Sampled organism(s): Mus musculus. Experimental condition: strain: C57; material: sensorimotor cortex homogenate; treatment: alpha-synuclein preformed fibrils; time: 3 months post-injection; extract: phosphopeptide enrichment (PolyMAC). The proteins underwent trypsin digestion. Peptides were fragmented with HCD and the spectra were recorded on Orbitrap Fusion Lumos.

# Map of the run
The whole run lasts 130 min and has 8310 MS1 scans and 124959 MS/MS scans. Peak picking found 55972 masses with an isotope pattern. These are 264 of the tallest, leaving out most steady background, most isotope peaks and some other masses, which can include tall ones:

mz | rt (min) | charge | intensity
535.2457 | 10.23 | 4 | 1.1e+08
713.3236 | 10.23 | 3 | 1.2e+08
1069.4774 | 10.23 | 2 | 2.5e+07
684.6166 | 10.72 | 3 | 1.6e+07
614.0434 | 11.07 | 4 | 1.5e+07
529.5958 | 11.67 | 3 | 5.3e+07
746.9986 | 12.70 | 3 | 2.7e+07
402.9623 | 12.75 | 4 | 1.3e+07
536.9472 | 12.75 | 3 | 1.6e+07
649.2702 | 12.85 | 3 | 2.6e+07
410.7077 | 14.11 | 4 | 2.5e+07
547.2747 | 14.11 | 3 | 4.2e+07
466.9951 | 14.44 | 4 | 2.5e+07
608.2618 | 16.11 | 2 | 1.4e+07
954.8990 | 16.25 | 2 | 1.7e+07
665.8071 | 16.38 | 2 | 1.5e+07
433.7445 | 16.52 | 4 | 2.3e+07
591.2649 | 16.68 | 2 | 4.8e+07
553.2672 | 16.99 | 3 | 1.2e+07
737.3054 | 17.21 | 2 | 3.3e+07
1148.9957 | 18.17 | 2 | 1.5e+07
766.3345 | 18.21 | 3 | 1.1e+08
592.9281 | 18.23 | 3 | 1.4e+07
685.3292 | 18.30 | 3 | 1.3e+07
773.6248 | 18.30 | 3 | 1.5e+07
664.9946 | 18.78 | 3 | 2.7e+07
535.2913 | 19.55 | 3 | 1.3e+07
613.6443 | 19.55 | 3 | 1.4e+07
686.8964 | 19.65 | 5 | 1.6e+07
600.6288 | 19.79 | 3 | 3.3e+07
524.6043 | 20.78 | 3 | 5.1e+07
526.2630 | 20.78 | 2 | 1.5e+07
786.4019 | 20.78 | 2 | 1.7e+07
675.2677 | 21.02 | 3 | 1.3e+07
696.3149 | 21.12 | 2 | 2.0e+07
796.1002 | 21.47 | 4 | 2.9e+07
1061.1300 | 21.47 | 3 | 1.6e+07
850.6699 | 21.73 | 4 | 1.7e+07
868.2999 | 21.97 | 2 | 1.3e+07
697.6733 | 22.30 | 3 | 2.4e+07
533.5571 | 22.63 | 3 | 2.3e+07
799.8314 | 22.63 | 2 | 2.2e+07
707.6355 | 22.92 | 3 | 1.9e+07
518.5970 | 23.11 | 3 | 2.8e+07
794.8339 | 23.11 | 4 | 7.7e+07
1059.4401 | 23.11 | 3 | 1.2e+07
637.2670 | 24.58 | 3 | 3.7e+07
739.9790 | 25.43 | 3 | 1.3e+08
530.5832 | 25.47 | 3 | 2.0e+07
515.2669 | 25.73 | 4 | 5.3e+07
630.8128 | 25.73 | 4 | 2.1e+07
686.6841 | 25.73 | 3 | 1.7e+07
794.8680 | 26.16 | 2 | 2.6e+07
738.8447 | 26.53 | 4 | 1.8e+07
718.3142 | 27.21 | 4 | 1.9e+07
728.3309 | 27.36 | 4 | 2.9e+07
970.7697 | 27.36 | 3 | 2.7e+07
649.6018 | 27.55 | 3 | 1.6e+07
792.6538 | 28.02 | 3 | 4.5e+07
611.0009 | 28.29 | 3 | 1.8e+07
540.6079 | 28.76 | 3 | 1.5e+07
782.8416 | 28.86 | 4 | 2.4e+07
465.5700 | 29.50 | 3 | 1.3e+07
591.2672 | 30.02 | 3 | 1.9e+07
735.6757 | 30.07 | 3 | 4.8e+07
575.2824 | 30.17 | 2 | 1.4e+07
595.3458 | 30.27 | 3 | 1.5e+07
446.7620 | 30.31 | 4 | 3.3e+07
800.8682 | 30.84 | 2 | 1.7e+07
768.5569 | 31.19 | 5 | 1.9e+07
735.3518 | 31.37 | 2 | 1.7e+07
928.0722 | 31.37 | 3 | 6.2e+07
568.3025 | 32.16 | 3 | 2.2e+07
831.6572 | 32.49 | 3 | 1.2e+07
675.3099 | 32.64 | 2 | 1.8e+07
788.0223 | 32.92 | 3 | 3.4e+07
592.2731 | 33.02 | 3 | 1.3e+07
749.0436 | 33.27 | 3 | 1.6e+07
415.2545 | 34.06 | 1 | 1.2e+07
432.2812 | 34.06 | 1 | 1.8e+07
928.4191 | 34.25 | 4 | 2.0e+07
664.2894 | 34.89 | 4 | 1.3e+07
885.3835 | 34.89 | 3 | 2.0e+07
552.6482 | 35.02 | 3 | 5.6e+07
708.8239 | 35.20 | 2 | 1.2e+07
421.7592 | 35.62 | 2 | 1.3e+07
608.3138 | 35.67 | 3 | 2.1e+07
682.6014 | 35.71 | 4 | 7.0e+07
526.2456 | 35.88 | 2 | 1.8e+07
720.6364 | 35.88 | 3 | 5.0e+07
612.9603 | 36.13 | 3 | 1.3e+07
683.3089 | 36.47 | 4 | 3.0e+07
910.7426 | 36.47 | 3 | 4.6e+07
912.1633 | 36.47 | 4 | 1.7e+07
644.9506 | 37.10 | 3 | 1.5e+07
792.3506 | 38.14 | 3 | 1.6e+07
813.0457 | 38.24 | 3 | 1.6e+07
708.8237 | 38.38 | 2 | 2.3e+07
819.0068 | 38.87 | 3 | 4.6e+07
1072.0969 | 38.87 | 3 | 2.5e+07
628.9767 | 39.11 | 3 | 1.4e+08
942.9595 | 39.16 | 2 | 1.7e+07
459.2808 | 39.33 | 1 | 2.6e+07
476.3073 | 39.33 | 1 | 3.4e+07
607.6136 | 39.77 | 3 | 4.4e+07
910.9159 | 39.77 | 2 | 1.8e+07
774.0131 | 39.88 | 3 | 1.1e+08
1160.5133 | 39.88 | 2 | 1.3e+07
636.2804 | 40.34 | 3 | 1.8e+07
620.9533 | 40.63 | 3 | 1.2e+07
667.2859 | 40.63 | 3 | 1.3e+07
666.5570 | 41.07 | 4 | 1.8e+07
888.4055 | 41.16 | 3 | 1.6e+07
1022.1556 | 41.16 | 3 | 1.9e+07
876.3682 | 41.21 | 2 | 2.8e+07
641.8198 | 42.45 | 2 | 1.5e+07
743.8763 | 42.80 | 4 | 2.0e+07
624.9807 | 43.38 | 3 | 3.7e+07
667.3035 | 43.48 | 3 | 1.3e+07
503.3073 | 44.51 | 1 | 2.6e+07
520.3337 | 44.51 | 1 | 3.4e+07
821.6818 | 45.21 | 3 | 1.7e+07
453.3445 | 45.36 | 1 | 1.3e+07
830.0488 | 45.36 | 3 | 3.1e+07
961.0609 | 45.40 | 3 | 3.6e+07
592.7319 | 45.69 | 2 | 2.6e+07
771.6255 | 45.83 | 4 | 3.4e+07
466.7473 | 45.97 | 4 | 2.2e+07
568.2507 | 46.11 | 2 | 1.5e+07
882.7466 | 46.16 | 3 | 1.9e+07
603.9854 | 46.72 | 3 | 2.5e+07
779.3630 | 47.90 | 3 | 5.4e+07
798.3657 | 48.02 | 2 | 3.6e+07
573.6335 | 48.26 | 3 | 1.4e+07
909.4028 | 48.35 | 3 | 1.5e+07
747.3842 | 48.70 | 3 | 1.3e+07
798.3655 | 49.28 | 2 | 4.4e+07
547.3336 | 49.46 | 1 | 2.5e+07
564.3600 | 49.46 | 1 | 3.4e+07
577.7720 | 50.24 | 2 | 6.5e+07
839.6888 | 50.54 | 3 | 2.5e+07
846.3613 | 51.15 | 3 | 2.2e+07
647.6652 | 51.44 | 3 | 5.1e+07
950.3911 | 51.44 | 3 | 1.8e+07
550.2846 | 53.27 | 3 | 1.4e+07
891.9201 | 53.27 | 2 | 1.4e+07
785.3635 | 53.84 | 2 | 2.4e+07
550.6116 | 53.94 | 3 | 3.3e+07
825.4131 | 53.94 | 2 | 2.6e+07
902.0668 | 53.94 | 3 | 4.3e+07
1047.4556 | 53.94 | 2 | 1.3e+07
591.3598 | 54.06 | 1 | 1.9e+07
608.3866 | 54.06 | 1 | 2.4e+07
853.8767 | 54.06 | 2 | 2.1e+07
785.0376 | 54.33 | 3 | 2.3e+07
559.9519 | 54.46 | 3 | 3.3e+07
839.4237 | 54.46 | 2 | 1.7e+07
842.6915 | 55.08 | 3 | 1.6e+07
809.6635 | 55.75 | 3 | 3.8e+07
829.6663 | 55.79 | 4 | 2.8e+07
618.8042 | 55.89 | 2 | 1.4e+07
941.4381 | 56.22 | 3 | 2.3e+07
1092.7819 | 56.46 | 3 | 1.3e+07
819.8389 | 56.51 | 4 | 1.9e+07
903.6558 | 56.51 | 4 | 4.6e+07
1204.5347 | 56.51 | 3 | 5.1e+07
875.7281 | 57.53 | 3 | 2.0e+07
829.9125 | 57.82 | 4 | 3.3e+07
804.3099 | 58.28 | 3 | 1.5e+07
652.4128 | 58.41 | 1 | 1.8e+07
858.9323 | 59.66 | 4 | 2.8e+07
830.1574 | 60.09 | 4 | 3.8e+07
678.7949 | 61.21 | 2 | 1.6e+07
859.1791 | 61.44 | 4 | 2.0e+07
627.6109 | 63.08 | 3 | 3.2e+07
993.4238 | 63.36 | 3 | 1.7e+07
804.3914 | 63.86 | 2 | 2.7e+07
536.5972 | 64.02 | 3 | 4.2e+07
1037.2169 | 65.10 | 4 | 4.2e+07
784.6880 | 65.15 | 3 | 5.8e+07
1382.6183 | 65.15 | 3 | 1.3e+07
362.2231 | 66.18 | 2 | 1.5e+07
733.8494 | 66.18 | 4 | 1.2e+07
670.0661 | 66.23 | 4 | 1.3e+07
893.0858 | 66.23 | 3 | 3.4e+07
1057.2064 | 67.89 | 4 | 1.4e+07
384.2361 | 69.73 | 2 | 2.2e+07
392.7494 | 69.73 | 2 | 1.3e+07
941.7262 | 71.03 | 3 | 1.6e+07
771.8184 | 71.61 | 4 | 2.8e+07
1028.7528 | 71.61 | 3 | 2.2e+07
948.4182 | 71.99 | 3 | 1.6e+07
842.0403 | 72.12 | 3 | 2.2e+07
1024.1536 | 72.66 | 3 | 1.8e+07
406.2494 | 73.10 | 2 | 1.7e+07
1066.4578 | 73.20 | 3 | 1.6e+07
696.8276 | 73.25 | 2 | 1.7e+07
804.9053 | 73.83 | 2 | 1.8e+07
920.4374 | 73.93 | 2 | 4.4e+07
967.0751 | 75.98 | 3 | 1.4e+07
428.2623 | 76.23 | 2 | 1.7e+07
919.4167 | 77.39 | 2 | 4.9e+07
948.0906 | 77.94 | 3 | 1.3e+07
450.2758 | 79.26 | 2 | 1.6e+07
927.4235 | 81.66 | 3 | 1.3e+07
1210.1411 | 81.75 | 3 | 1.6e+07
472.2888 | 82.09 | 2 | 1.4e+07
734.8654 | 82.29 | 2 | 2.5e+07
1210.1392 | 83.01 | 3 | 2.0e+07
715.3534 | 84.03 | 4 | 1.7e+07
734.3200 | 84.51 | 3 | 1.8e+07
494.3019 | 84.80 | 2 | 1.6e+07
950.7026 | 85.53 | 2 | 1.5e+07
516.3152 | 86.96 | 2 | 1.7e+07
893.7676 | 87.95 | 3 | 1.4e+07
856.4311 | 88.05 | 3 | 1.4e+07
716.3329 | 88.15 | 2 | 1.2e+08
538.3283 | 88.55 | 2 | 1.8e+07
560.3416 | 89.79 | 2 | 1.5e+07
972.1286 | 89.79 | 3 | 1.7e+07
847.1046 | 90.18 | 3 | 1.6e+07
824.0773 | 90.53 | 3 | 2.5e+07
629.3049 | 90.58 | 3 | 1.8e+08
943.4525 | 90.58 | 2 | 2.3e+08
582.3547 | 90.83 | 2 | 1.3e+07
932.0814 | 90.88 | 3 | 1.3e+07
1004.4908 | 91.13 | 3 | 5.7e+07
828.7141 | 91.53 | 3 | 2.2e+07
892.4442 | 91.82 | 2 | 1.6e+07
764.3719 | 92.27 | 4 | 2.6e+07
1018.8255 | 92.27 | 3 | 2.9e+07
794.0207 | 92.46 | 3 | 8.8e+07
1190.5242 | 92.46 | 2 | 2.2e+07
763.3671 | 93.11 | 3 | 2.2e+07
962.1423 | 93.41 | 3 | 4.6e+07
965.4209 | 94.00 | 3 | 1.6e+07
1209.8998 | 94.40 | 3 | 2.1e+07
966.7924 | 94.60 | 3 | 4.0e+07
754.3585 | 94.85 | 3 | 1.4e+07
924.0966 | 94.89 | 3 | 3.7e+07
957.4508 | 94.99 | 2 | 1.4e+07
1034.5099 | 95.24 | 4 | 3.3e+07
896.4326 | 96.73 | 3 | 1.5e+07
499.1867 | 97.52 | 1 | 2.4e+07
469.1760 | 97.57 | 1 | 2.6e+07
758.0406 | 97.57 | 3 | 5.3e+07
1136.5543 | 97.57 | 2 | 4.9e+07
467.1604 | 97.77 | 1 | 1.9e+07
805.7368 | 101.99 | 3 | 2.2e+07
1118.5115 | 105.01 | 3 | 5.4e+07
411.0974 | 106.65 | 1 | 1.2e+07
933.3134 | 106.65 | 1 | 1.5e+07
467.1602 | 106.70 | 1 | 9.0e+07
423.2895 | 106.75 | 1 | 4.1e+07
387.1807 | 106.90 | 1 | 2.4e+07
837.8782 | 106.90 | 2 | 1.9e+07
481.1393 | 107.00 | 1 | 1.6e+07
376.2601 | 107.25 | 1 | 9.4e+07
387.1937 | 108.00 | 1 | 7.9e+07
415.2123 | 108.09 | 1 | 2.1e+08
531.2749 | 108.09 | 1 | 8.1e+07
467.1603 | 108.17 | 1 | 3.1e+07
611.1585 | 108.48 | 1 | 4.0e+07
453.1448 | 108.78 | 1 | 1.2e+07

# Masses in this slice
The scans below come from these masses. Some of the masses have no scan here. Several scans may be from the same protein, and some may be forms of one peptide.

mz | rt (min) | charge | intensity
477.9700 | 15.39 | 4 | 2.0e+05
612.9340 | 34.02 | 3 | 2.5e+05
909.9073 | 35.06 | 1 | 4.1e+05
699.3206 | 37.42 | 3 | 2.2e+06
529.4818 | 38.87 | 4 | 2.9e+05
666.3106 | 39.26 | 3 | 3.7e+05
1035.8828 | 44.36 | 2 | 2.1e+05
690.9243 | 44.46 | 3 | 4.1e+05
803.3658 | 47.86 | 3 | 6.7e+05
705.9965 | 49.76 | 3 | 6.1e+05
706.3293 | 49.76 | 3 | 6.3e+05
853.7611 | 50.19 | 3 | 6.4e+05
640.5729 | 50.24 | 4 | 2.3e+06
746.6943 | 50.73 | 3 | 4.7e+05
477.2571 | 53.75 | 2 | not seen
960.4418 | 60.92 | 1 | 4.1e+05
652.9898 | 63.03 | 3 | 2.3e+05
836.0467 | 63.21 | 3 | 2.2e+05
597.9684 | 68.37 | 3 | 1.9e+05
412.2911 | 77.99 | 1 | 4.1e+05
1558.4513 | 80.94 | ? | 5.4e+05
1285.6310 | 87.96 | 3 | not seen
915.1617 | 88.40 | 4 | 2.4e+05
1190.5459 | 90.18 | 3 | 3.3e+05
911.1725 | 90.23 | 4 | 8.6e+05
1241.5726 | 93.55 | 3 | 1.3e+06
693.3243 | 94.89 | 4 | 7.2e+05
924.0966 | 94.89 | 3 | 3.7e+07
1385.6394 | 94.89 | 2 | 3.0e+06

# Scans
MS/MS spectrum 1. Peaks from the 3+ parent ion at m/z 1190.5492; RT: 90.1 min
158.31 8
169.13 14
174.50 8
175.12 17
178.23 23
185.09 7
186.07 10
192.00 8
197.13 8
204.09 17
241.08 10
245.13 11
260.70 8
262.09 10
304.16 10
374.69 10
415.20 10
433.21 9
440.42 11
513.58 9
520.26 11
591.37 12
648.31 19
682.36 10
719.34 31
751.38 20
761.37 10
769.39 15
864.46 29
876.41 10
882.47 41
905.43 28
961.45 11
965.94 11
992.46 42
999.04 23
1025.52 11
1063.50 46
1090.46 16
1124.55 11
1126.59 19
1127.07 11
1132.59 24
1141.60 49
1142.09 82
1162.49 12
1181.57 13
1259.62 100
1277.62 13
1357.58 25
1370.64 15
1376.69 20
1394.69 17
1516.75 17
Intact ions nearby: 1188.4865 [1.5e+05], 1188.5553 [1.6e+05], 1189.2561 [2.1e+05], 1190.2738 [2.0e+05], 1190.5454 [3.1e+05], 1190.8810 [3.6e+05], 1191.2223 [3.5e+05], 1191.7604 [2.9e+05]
Peak annotations: 175.12 is y1 +R, 304.16 is y2 +E, 1090.46 is y8, 1357.58 is y11 +PVA, 682.36 is b7, 769.39 is b8 +S, 882.47 is b9 +L, 1394.69 is b15, 520.26 is y4-H3PO4, 648.31 is y5-H3PO4, 719.34 is y6-H3PO4, 905.43 is y7-H3PO4, 992.46 is y8-H3PO4, 1063.50 is y9-H3PO4, 1259.62 is y11-H3PO4, 1516.75 is y13-H3PO4, 751.38 is b8-H2O, 864.46 is b9-H2O, 1376.69 is b15-H2O, 169.13 is internal PV-CO, 185.09 is internal PS, 197.13 is internal PV, 245.13 is internal PF, 433.21 is internal PFST
Best candidate: GSSLSIHSLPSGPSSPFSTEEQPVASWAQS[Phospho]FER
Conf.: 0.90

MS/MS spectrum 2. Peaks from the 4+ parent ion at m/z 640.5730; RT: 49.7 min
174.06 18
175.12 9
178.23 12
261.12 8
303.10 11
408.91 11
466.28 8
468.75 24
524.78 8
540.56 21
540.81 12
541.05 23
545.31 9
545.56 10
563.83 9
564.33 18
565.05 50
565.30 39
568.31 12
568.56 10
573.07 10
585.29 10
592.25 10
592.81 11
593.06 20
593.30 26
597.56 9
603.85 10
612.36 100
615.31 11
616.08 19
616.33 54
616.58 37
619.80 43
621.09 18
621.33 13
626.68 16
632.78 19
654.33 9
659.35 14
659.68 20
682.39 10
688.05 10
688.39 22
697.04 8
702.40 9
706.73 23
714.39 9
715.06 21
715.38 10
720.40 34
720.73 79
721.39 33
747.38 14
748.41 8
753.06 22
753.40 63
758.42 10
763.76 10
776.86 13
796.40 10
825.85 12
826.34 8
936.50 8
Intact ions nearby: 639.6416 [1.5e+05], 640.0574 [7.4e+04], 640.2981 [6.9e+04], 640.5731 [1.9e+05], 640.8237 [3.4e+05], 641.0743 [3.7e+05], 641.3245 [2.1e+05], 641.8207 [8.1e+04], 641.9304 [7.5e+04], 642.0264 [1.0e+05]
Peak annotations: 175.12 is y1 +R, 466.28 is y4 +PPP, 563.83 is y11++, 612.36 is y12++ +P, 568.31 is y15+++ +RRS[Phospho], 697.04 is y19+++, 753.06 is y21+++ +PA, 565.05 is y21++++, 174.06 is b1 +[Acetyl]-M, 303.10 is b2 +E, 585.29 is b10++, 702.40 is y6-NH3, 603.85 is y12-NH3++, 619.80 is b11-H3PO4++, 616.08 is p-H3PO4++++, 565.30 is y21++++ isotope, 616.33 is p-H3PO4++++ isotope, 616.58 is p-H3PO4++++ 2nd isotope
Best candidate: [Acetyl]-MEPALGSERRS[Phospho]PPGPGVPRPPPR
Conf.: 0.85
Runners-up: other [0.15]

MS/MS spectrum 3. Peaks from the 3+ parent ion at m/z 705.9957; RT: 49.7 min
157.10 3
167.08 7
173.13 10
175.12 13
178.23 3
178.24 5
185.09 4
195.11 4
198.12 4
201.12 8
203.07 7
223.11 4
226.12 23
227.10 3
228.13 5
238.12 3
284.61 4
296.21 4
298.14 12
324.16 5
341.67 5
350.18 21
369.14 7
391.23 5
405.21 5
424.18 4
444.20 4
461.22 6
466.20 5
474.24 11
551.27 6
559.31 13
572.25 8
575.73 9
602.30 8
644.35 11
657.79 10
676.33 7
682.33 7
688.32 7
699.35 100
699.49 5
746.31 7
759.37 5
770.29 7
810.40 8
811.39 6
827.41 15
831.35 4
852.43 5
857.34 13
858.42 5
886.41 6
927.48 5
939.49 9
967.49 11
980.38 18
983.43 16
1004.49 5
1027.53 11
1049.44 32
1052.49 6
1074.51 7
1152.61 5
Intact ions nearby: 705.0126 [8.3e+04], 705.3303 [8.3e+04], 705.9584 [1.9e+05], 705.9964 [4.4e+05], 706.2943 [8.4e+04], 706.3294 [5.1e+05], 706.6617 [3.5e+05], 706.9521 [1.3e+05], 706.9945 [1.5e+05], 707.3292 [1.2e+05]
Peak annotations: 175.12 is y1 +R, 474.24 is y4 +ANN, 602.30 is y5 +Q, 699.35 is y6 +P, 350.18 is y6++, 827.41 is y7 +Q, 1027.53 is y9 +TV, 203.07 is b2 +DS, 682.33 is y6-NH3, 341.67 is y6-NH3++, 298.14 is b3-H2O
Best candidate: DSLPSDS[Phospho]PPITVQPQANNR
Conf.: 0.75
Runners-up: DSLPS[Phospho]DSPPITVQPQANNR [0.10]; other [0.15]
Localization is not certain.

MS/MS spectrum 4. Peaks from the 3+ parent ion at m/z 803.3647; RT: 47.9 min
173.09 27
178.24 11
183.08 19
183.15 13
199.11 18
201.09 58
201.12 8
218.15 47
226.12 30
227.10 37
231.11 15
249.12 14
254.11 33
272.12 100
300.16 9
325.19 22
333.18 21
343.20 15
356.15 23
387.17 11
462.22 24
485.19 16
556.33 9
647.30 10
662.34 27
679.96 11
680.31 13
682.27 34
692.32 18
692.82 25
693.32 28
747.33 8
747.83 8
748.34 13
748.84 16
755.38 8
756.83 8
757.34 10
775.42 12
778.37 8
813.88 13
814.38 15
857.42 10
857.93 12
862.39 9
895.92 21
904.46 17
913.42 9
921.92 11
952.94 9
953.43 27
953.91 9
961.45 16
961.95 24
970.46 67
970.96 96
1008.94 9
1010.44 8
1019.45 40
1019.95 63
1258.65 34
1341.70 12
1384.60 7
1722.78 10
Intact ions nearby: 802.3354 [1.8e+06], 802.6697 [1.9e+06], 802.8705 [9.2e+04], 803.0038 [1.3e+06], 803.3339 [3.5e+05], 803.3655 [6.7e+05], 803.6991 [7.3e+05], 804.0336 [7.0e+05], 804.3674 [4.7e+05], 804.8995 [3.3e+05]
Peak annotations: 218.15 is y2 +AK, 333.18 is y3 +D, 462.22 is y4 +E, 662.34 is y6 +SI, 775.42 is y7 +I, 904.46 is y8 +E, 1258.65 is y11 +PEK, 1019.45 is y18++, 201.09 is b2 +EA, 272.12 is b3 +A, 201.12 is y2-NH3, 857.42 is y16-H3PO4++, 970.46 is y18-H3PO4++, 1010.44 is y18-H2O++, 183.08 is b2-H2O, 254.11 is b3-H2O, 173.09 is a2, 199.11 is internal PE-CO, 227.10 is internal PE, 356.15 is internal PEE, 485.19 is internal PEEE, 970.96 is y18-H3PO4++ isotope, 1019.95 is y18++ isotope
Best candidate: EAAVPEEEGGT[Phospho]PEKEISIEDAK
Conf.: 0.99

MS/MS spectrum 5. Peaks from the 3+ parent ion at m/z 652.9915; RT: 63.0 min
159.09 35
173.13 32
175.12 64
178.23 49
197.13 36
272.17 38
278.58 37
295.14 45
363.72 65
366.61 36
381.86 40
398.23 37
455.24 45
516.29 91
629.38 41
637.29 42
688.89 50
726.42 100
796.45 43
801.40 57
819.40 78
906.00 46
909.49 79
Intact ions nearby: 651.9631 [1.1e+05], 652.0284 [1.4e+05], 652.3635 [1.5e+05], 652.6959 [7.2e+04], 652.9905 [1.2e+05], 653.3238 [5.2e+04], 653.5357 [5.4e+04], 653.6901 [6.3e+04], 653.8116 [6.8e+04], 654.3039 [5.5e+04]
Peak annotations: 175.12 is y1 +R, 516.29 is y4 +NVQ, 629.38 is y5 +I, 726.42 is y6 +P, 363.72 is y6++, 637.29 is b7, 398.23 is y7-H3PO4++, 909.49 is y8-H3PO4, 455.24 is y8-H3PO4++, 688.89 is y13-H3PO4++, 819.40 is b9-H2O
Best candidate: QPEAGPGLSLNS[Phospho]PINVQR
Conf.: 0.90

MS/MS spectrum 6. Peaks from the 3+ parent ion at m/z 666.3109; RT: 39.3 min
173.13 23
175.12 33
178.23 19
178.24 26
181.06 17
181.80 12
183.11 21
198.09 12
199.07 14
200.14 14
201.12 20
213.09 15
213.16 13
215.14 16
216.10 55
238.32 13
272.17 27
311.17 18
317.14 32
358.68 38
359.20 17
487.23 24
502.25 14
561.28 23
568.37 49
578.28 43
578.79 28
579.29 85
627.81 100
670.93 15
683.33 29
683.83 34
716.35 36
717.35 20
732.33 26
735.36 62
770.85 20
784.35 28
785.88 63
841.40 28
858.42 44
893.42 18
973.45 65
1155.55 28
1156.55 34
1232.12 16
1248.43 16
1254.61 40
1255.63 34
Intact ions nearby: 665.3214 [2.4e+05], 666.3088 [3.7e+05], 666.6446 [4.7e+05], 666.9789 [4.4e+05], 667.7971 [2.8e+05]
Peak annotations: 175.12 is y1 +R, 272.17 is y2 +P, 359.20 is y3 +S, 579.29 is y5 +GY, 716.35 is y6 +H, 358.68 is y6++, 858.42 is y8 +AA, 973.45 is y9 +D, 487.23 is y9++, 784.35 is y14++, 201.12 is b2 +IS, 561.28 is y5-H2O, 841.40 is y8-NH3, 1155.55 is y11-H3PO4, 578.28 is y11-H3PO4++, 627.81 is y12-H3PO4++, 735.36 is y14-H3PO4++, 785.88 is y15-H3PO4++, 183.11 is b2-H2O, 311.17 is b3-H2O, 173.13 is a2, 198.09 is internal SQ-H2O, 216.10 is internal SQ, 317.14 is internal SQT, 1156.55 is y11-H3PO4 isotope
Best candidate: ISQTSQVS[Phospho]IDAAHGYSPR
Conf.: 0.99

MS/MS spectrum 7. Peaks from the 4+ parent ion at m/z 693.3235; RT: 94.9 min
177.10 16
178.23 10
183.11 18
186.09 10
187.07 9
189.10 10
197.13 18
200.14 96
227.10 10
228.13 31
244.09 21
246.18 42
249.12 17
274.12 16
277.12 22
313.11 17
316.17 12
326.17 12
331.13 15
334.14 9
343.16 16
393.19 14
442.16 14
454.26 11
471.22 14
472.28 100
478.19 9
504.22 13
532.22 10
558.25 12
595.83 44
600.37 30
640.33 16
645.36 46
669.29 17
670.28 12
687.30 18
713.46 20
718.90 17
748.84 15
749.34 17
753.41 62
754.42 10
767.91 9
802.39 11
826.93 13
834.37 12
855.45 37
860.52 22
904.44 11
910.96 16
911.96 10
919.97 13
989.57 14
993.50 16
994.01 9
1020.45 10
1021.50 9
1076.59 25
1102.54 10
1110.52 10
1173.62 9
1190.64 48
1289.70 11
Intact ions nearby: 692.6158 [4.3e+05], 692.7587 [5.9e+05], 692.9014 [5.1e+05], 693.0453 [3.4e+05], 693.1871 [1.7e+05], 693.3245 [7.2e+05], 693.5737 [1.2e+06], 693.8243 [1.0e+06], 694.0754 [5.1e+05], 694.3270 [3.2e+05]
Peak annotations: 246.18 is y2 +VK, 472.28 is y4 +PE, 600.37 is y5 +K, 713.46 is y6 +L, 860.52 is y7 +F, 989.57 is y8 +E, 1076.59 is y9 +S, 1190.64 is y10 +N, 595.83 is y10++, 1289.70 is y11 +V, 645.36 is y11++, 718.90 is y12++ +F, 802.39 is y13++ +S[Phospho], 904.44 is y15++ +GF, 228.13 is b2 +NI, 343.16 is b3 +D, 471.22 is b4 +Q, 558.25 is b5 +S, 687.30 is b6 +E, 834.37 is b7 +F, 454.26 is y4-H2O, 1173.62 is y10-NH3, 753.41 is y13-H3PO4++, 826.93 is y14-H3PO4++, 855.45 is y15-H3PO4++, 919.97 is y16-H3PO4++, 993.50 is y17-H3PO4++, 669.29 is b6-H2O, 200.14 is a2, 187.07 is internal EG, 227.10 is internal PE, 244.09 is internal DQ, 249.12 is internal EF-CO, 277.12 is internal EF, 313.11 is internal DQS-H2O, 326.17 is internal PEV, 331.13 is internal DQS, 334.14 is internal FEG, 478.19 is internal NSEF
Best candidate: NIDQSEFEGFS[Phospho]FVNSEFLKPEVK
Conf.: 0.99

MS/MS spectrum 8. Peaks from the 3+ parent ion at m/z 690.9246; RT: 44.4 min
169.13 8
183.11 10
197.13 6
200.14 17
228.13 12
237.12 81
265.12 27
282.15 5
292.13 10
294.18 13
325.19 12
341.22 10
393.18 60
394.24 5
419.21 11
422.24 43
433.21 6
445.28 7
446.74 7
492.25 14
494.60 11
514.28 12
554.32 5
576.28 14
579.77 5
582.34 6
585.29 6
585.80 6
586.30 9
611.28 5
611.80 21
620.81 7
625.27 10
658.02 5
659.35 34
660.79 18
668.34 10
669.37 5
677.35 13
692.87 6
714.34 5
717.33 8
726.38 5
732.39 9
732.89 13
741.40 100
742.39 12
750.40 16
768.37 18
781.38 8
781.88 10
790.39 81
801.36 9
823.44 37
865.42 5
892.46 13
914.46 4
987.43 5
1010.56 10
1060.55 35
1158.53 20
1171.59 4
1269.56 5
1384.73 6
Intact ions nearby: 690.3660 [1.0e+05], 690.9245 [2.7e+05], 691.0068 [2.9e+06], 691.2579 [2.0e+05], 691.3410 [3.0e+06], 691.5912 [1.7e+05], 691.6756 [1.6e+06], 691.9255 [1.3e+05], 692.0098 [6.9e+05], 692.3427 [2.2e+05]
Peak annotations: 514.28 is y5, 714.34 is y7-H3PO4, 801.36 is y8-H3PO4, 987.43 is y10-H3PO4
Best candidate: SNC[Carbamidomethyl]YMVC[Carbamidomethyl]AGESMS[Phospho]PGQGR
Conf.: 0.55
Runners-up: other [0.45]

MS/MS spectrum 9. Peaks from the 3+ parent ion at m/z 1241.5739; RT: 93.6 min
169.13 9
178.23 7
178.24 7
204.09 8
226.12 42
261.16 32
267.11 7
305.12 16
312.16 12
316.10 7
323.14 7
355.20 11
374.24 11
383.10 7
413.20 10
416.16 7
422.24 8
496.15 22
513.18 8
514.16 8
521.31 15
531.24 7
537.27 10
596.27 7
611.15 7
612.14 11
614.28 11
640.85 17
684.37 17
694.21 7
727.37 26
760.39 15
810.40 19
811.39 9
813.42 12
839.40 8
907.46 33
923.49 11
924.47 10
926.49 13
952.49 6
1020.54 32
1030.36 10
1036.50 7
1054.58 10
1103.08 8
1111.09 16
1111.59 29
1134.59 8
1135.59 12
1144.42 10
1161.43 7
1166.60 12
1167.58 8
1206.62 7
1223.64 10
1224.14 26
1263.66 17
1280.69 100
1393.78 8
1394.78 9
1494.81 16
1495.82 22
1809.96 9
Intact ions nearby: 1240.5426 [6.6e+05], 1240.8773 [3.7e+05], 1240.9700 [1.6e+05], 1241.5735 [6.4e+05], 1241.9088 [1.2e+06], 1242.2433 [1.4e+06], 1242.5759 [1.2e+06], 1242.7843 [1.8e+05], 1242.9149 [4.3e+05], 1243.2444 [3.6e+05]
Peak annotations: 261.16 is y2 +NK, 374.24 is y3 +I, 521.31 is y4 +F, 684.37 is y5 +Y, 813.42 is y6 +E, 926.49 is y7 +L, 1054.58 is y8 +K, 1280.69 is y10 +PE, 640.85 is y10++, 1393.78 is y11 +I, 1494.81 is y12 +T, 1111.09 is y19++, 1223.64 is y21++ +PQ, 383.10 is b3 +QS[Phospho]S, 1166.60 is y9-NH3, 1263.66 is y10-NH3, 416.16 is b4-H3PO4, 611.15 is b5-H2O, 612.14 is b5-NH3, 312.16 is internal PVD, 355.20 is internal PEK, 413.20 is internal PVDT, 422.24 is internal PQPV, 537.27 is internal PQPVD, 614.28 is internal PVDTSN, 760.39 is internal PEKLEY, 1111.59 is y19++ isotope, 1224.14 is y21++ isotope, 1394.78 is y11 isotope, 1495.82 is y12 isotope
Best candidate: QS[Phospho]SMDSEGNFNPQPVDTSNITIPEKLEYFINK
Conf.: 0.45
Runners-up: QSS[Phospho]MDSEGNFNPQPVDTSNITIPEKLEYFINK [0.45]
Localization is not certain.

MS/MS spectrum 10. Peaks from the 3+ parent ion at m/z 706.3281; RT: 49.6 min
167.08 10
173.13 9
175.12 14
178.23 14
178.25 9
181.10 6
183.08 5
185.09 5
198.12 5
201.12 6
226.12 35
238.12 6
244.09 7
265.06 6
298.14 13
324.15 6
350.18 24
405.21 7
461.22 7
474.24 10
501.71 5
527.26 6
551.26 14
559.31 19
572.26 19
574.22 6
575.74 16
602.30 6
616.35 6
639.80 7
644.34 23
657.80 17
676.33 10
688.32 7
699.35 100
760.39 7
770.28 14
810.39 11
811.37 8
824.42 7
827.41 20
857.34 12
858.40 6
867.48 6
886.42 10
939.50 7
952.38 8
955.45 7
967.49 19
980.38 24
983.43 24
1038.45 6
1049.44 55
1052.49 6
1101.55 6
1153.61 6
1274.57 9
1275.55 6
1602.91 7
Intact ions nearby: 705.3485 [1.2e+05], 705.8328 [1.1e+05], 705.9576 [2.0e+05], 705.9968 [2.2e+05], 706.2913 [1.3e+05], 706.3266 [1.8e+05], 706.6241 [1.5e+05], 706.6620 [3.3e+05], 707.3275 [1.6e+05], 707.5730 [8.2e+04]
Peak annotations: 175.12 is y1 +R, 474.24 is y4 +ANN, 602.30 is y5 +Q, 699.35 is y6 +P, 350.18 is y6++, 827.41 is y7 +Q, 810.39 is y7-NH3, 298.14 is b3-H2O
Best candidate: DSLPSDS[Phospho]PPITVQPQANNR with an M+1 precursor
Conf.: 0.55
Runners-up: DS[Phospho]LPSDSPPITVQPQANNR with an M+1 precursor [0.15]; DSLPSDSPPIT[Phospho]VQPQANNR with an M+1 precursor [0.10]; DSLPS[Phospho]DSPPITVQPQANNR with an M+1 precursor [0.05]
Localization is not certain.

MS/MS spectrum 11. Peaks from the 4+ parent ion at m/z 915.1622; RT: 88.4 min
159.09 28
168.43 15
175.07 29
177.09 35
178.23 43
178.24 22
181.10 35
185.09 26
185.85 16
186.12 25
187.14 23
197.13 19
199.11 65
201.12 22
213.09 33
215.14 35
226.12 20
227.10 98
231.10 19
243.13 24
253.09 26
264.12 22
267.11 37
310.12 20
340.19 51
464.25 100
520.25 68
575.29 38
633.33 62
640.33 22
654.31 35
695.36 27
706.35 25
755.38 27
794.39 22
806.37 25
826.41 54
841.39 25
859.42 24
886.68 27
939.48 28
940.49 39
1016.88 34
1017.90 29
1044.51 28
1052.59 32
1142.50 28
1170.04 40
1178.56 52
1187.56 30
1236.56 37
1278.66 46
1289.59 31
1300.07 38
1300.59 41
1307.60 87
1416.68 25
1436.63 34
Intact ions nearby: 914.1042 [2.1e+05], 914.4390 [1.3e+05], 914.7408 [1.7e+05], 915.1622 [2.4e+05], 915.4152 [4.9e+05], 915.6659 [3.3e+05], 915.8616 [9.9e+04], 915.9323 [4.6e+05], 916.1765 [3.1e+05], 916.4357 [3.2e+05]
Peak annotations: 464.25 is y4, 755.38 is y6 +YQ, 826.41 is y7 +A, 939.48 is y8 +I, 1052.59 is y9 +I, 1278.66 is y11 +PE, 267.11 is b2 +EH, 1016.88 is b17++, 186.12 is y2-H2O, 575.29 is y5-NH3
Best candidate: EHMM[Oxidation]DGVT[Phospho]TRTFC[Carbamidomethyl]GTPDYIAPEIIAYQPYGK
Conf.: 0.25
Runners-up: EHM[Oxidation]MDGVTTRTFC[Carbamidomethyl]GT[Phospho]PDYIAPEIIAYQPYGK [0.20]; EHM[Oxidation]MDGVTTRTFC[Carbamidomethyl]GTPDY[Phospho]IAPEIIAYQPYGK [0.15]; EHM[Oxidation]MDGVT[Phospho]TRTFC[Carbamidomethyl]GTPDYIAPEIIAYQPYGK [0.15]; other [0.25]
Localization is not certain.

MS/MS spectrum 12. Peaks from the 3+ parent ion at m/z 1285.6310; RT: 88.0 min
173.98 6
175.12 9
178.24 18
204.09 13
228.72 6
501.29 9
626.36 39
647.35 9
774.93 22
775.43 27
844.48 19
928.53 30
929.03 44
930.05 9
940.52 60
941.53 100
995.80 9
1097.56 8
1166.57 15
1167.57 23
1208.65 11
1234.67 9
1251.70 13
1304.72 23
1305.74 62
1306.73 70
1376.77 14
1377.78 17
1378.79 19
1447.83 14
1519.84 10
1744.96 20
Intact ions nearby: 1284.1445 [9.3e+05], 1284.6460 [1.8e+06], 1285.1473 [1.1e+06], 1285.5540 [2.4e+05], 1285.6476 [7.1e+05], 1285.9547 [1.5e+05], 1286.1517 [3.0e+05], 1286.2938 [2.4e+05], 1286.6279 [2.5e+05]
Peak annotations: no assignments
Best candidate: unknown

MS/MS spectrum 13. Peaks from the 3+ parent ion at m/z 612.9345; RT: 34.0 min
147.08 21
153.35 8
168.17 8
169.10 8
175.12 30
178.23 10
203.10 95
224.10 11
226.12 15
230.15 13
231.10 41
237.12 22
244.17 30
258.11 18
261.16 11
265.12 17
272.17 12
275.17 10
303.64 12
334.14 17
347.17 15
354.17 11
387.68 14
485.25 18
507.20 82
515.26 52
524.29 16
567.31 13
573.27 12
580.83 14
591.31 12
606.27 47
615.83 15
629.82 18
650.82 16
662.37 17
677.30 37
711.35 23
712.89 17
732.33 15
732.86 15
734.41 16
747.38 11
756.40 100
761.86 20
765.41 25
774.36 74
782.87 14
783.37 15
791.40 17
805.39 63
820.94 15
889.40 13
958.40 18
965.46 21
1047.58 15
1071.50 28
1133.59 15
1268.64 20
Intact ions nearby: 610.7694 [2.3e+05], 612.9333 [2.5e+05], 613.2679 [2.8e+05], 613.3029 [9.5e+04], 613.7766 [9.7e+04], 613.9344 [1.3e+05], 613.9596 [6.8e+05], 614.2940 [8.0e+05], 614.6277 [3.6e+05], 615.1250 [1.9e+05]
Peak annotations: 175.12 is y1 +R, 347.17 is y3 +GD, 507.20 is y4 +C[Carbamidomethyl], 606.27 is y5 +V, 303.64 is y5++, 677.30 is y6 +A, 774.36 is y7 +P, 387.68 is y7++, 958.40 is y9-H3PO4, 1071.50 is y10-H3PO4, 650.82 is y12-H3PO4++, 782.87 is y14-H3PO4++, 258.11 is b3-H2O, 965.46 is b9-H3PO4, 147.08 is a2, 783.37 is y14-H3PO4++ isotope
Best candidate: SSTYTKLS[Phospho]DPAVC[Carbamidomethyl]GDR
Conf.: 0.95

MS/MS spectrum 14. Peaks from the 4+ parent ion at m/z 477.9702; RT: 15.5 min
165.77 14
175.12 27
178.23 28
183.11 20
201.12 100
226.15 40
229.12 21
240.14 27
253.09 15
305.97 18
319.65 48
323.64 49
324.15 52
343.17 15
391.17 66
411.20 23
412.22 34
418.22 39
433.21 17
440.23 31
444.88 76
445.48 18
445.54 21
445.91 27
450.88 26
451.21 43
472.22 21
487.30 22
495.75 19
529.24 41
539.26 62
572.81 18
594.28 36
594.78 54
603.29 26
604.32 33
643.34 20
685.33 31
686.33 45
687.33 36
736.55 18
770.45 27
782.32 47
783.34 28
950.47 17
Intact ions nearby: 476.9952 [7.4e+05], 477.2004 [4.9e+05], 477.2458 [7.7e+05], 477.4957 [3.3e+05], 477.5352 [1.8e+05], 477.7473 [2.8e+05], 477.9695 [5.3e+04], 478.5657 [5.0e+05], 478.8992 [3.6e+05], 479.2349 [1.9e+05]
Peak annotations: no assignments
Best candidate: unassigned

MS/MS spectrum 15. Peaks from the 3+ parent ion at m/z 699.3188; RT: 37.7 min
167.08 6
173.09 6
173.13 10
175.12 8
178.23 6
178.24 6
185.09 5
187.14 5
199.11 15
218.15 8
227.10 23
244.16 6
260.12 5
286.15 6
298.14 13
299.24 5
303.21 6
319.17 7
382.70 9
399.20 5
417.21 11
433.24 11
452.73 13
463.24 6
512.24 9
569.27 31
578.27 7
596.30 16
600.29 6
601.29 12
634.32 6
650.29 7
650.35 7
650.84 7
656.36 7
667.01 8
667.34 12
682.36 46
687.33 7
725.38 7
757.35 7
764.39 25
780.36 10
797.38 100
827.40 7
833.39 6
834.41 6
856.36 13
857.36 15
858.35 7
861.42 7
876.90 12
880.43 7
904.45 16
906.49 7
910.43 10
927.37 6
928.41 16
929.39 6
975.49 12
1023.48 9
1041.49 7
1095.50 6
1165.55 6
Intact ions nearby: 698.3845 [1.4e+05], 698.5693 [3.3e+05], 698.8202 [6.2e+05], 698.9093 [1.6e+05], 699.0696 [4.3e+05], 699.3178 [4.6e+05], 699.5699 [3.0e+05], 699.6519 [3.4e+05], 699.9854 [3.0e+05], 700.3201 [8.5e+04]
Peak annotations: 218.15 is y2 +AK, 433.24 is y4 +SQ, 596.30 is y5 +Y, 667.34 is y6 +A, 764.39 is y7 +P, 382.70 is y7++, 650.29 is y12++, 857.36 is y16++, 286.15 is b2 +RE, 569.27 is b5 +PAD, 682.36 is b6 +L, 797.38 is b7 +D, 399.20 is b7++, 1023.48 is b9 +PE, 512.24 is b9++, 1165.55 is b11 +AA, 417.21 is y8-H3PO4++, 904.45 is y9-H3PO4, 452.73 is y9-H3PO4++, 975.49 is y10-H3PO4, 601.29 is y12-H3PO4++, 780.36 is b7-NH3, 199.11 is internal EP-CO, 227.10 is internal EP, 298.14 is internal EPA
Best candidate: REPADLDPEAAS[Phospho]PAYSQAK
Conf.: 0.99

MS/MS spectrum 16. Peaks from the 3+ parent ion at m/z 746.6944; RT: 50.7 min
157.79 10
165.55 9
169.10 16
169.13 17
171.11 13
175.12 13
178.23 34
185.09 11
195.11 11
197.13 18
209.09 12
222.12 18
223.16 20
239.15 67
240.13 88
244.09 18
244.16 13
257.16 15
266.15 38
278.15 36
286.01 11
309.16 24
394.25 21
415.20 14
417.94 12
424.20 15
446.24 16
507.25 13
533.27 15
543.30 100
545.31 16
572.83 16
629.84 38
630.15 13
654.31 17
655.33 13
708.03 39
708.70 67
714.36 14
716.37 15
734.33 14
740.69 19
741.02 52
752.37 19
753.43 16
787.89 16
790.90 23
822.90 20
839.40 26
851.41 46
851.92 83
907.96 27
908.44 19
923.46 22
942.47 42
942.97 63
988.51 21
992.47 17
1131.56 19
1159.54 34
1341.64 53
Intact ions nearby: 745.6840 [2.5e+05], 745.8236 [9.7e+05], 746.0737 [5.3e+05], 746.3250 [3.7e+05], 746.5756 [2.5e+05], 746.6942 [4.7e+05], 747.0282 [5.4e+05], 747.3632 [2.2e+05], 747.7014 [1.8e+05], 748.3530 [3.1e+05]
Peak annotations: 278.15 is y2 +MK, 446.24 is y4 +PA, 543.30 is y5 +P, 629.84 is y11++, 822.90 is y15++, 851.41 is y16++ +G, 907.96 is y17++ +I, 257.16 is b2 +QK, 942.47 is y18-H3PO4++, 239.15 is b2-H2O, 240.13 is b2-NH3, 740.69 is p-H2O+++, 741.02 is p-NH3+++, 266.15 is internal APP, 851.92 is y16++ isotope, 942.97 is y18-H3PO4++ isotope
Best candidate: QKS[Phospho]IGAAEDDRPYLAPPAMK
Conf.: 0.90

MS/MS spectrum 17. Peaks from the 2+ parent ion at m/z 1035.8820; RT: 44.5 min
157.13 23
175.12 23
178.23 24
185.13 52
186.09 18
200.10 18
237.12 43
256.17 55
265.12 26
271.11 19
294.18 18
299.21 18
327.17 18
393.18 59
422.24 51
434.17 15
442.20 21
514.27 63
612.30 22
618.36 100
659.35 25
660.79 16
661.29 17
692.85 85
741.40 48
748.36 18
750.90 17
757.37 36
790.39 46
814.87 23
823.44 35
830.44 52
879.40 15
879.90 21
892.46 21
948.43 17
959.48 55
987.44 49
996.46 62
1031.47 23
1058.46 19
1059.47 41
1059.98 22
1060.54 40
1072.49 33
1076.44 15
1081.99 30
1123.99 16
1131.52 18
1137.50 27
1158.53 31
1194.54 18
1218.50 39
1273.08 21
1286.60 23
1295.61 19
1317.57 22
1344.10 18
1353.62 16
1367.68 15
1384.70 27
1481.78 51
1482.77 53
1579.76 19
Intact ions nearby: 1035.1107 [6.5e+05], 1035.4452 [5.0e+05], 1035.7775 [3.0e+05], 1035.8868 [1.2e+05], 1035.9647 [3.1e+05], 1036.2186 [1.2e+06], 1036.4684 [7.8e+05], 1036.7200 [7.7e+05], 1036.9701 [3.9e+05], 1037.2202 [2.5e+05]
Peak annotations: 175.12 is y1 +R, 514.27 is y5, 987.44 is y10-H3PO4, 1058.46 is y11-H3PO4, 1218.50 is y12-H3PO4, 1317.57 is y13-H3PO4
Best candidate: SNC[Carbamidomethyl]YMVC[Carbamidomethyl]AGESMS[Phospho]PGQGR
Conf.: 0.60
Runners-up: SNC[Carbamidomethyl]YMVC[Carbamidomethyl]AGES[Phospho]MSPGQGR [0.30]
Localization is not certain.

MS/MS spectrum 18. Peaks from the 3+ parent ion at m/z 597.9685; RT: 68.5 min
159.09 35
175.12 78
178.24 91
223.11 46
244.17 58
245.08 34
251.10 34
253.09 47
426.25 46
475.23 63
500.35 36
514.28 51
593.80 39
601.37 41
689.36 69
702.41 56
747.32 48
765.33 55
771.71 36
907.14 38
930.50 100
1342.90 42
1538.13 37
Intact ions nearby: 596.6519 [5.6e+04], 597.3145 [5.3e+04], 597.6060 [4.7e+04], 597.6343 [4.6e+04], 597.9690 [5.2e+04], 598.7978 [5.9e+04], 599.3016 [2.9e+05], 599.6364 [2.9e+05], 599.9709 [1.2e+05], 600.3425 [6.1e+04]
Peak annotations: 175.12 is y1 +R, 601.37 is y5, 702.41 is y6 +T, 930.50 is y8 +PM, 514.28 is y9++ +P, 765.33 is b7, 426.25 is b4-H3PO4, 747.32 is b7-H2O
Best candidate: RS[Phospho]TVPSGPPMTAILER
Conf.: 0.45
Runners-up: RST[Phospho]VPSGPPMTAILER [0.40]
Localization is not certain.

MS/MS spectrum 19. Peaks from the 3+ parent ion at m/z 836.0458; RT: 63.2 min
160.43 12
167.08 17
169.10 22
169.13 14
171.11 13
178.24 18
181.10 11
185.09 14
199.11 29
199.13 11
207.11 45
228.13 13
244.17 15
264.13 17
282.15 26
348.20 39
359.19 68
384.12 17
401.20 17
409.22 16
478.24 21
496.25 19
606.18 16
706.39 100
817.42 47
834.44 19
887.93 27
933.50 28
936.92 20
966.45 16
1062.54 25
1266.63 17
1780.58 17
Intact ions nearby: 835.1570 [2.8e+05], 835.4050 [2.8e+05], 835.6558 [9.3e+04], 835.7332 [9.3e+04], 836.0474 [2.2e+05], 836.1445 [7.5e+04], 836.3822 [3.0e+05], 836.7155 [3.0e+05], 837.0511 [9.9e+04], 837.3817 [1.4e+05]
Peak annotations: 359.19 is y3 +PDK, 496.25 is y4 +H, 706.39 is y6 +PL, 834.44 is y7 +Q, 933.50 is y8 +V, 1062.54 is y9 +E, 1266.63 is y11 +GF, 478.24 is y4-H2O, 817.42 is y7-NH3, 207.11 is a2, 169.10 is internal AP, 171.11 is internal PT-CO, 181.10 is internal PT-H2O, 199.11 is internal PT, 228.13 is internal VQ, 348.20 is internal PLH, 401.20 is internal PTTT, 606.18 is internal PS[Phospho]PED
Best candidate: YAPTTTPS[Phospho]PEDGFEVQPLHPDK
Conf.: 0.50
Runners-up: YAPTTT[Phospho]PSPEDGFEVQPLHPDK [0.25]; YAPTT[Phospho]TPSPEDGFEVQPLHPDK [0.05]; YAPT[Phospho]TTPSPEDGFEVQPLHPDK [0.05]
Localization is not certain.

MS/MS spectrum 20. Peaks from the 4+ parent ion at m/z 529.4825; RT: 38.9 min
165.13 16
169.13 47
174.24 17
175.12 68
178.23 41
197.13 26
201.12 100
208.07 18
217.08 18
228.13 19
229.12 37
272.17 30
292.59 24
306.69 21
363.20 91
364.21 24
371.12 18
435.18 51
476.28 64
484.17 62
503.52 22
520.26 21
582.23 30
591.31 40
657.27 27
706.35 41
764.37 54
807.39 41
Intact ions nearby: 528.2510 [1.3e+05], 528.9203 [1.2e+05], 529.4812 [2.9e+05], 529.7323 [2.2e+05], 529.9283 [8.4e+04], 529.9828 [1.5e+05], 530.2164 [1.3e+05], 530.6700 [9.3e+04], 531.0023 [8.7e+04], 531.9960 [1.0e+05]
Peak annotations: 175.12 is y1 +R, 363.20 is y3 +ST, 476.28 is y4 +L, 591.31 is y5 +D, 807.39 is y7 +TD, 229.12 is b2 +VE, 201.12 is a2, 217.08 is internal TD
Best candidate: VEPPHS[Phospho]SHEDLTDDLSTR
Conf.: 0.45
Runners-up: VEPPHSS[Phospho]HEDLTDDLSTR [0.45]
Localization is not certain.

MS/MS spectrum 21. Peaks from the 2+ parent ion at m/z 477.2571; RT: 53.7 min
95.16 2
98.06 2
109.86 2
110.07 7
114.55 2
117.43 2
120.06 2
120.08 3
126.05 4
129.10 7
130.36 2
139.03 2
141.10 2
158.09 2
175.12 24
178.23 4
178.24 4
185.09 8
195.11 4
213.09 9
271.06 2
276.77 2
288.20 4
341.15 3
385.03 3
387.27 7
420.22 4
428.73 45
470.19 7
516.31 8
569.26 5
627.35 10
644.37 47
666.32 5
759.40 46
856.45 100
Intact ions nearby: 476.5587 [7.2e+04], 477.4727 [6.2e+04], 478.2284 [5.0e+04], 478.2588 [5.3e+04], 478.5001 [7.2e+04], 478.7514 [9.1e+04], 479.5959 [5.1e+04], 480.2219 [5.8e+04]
Peak annotations: 175.12 is y1 +R, 288.20 is y2 +I, 387.27 is y3 +V, 516.31 is y4 +E, 644.37 is y5 +Q, 759.40 is y6 +D, 856.45 is y7 +P, 428.73 is y7++, 195.11 is b2 +PP, 158.09 is y1-NH3, 627.35 is y5-NH3, 185.09 is internal PD-CO, 213.09 is internal PD, 470.19 is internal PDQE, 569.26 is internal PDQEV
Best candidate: PPDQEVIR
Conf.: 0.99

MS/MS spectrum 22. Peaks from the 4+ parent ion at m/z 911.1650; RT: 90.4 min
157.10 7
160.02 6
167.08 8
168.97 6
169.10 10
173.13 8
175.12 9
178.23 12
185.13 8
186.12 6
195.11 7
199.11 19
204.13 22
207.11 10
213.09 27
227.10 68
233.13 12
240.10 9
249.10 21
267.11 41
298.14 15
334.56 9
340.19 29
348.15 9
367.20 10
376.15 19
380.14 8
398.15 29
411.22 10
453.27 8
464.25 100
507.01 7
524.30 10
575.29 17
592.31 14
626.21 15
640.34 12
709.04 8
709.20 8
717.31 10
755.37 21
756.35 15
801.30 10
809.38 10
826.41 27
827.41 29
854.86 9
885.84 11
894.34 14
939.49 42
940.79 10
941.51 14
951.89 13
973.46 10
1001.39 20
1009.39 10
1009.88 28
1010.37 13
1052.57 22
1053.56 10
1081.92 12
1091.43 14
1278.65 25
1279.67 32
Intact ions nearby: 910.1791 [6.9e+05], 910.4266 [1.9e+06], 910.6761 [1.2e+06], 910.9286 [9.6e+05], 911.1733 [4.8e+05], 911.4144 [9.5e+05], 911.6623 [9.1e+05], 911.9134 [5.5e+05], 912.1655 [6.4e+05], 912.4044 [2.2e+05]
Peak annotations: 204.13 is y2 +GK, 367.20 is y3 +Y, 464.25 is y4 +P, 592.31 is y5 +Q, 755.37 is y6 +Y, 826.41 is y7 +A, 939.49 is y8 +I, 1052.57 is y9 +I, 1278.65 is y11 +PE, 267.11 is b2 +EH, 398.15 is b3 +M, 575.29 is y5-NH3, 809.38 is y7-NH3, 249.10 is b2-H2O, 380.14 is b3-H2O, 626.21 is b5-H2O, 894.34 is b15-NH3++, 1081.92 is b18-NH3++, 157.10 is internal GV, 169.10 is internal AP, 185.13 is internal IA, 199.11 is internal PE-CO, 213.09 is internal PD, 227.10 is internal PE, 298.14 is internal APE, 340.19 is internal PEI, 376.15 is internal PDY, 411.22 is internal IAPE, 453.27 is internal PEII, 827.41 is y7 isotope, 1279.67 is y11 isotope
Best candidate: EHMMDGVTTRTFC[Carbamidomethyl]GT[Phospho]PDYIAPEIIAYQPYGK
Conf.: 0.45
Runners-up: EHMMDGVT[Phospho]TRTFC[Carbamidomethyl]GTPDYIAPEIIAYQPYGK [0.15]; EHMMDGVTT[Phospho]RTFC[Carbamidomethyl]GTPDYIAPEIIAYQPYGK [0.10]; EHMMDGVTTRT[Phospho]FC[Carbamidomethyl]GTPDYIAPEIIAYQPYGK [0.10]; other [0.20]
Localization is not certain.

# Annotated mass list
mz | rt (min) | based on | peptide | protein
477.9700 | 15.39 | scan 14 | unassigned | -
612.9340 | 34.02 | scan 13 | SSTYTKLS[Phospho]DPAVC[Carbamidomethyl]GDR | Snph
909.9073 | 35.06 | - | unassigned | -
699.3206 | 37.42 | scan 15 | REPADLDPEAAS[Phospho]PAYSQAK | Myo18a
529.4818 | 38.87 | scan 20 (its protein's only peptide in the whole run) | VEPPHS[Phospho]SHEDLTDDLSTR (site uncertain) | Tmem94 (rests on one peptide)
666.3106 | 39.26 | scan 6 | ISQTSQVS[Phospho]IDAAHGYSPR | Ryr2
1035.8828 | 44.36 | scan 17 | SNC[Carbamidomethyl]YMVC[Carbamidomethyl]AGESMS[Phospho]PGQGR (site uncertain) | Ryr2
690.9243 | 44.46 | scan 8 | SNC[Carbamidomethyl]YMVC[Carbamidomethyl]AGESMS[Phospho]PGQGR (uncertain) | Ryr2, if the peptide is right
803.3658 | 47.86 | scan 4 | EAAVPEEEGGT[Phospho]PEKEISIEDAK | Ryr2
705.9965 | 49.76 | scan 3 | DSLPSDS[Phospho]PPITVQPQANNR (site uncertain) | Avl9
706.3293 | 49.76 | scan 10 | DSLPSDS[Phospho]PPITVQPQANNR with an M+1 precursor (site uncertain) | Avl9
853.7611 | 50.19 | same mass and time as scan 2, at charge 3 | [Acetyl]-MEPALGSERRS[Phospho]PPGPGVPRPPPR | Tmem163
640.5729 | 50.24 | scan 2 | [Acetyl]-MEPALGSERRS[Phospho]PPGPGVPRPPPR | Tmem163
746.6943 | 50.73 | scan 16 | QKS[Phospho]IGAAEDDRPYLAPPAMK | Shank1
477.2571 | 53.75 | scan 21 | PPDQEVIR | Prkcb
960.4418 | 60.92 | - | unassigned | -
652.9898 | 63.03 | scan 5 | QPEAGPGLSLNS[Phospho]PINVQR | Frmpd3
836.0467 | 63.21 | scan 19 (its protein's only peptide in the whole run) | YAPTTTPS[Phospho]PEDGFEVQPLHPDK (site uncertain) | Slc6a9 (rests on one peptide)
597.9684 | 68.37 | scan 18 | RS[Phospho]TVPSGPPMTAILER (site uncertain) | Sbf1
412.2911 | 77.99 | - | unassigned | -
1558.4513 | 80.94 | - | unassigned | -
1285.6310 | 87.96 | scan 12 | unassigned | -
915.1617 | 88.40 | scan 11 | EHMM[Oxidation]DGVT[Phospho]TRTFC[Carbamidomethyl]GTPDYIAPEIIAYQPYGK (only a guess) | a variant or close relative of Prkcb, if the peptide is right
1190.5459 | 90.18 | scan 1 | GSSLSIHSLPSGPSSPFSTEEQPVASWAQS[Phospho]FER | Rgs14
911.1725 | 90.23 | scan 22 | EHMMDGVTTRTFC[Carbamidomethyl]GT[Phospho]PDYIAPEIIAYQPYGK (only a guess) | a variant or close relative of Prkcb, if the peptide is right
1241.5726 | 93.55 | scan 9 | QS[Phospho]SMDSEGNFNPQPVDTSNITIPEKLEYFINK (site uncertain) | Ryr2
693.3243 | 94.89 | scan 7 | NIDQSEFEGFS[Phospho]FVNSEFLKPEVK | Prkcb
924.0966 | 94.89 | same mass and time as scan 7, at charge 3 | NIDQSEFEGFS[Phospho]FVNSEFLKPEVK | Prkcb
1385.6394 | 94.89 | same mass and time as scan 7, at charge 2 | NIDQSEFEGFS[Phospho]FVNSEFLKPEVK | Prkcb

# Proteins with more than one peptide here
- Scans 4, 6, 9 and 17: 4 peptides of Ryanodine receptor 2 (Ryr2, E9Q401). These scans cover residues 1483-1500, 1854-1875, 2691-2722 and 2806-2823 of its 4966 residues. Scan 8 may belong here too.
- Scans 7 and 21: 2 peptides of Isoform Beta-II of Protein kinase C beta type (Prkcb, P68404-2). These scans cover residues 642-672 of its 673 residues. Scans 11 and 22 may belong here too.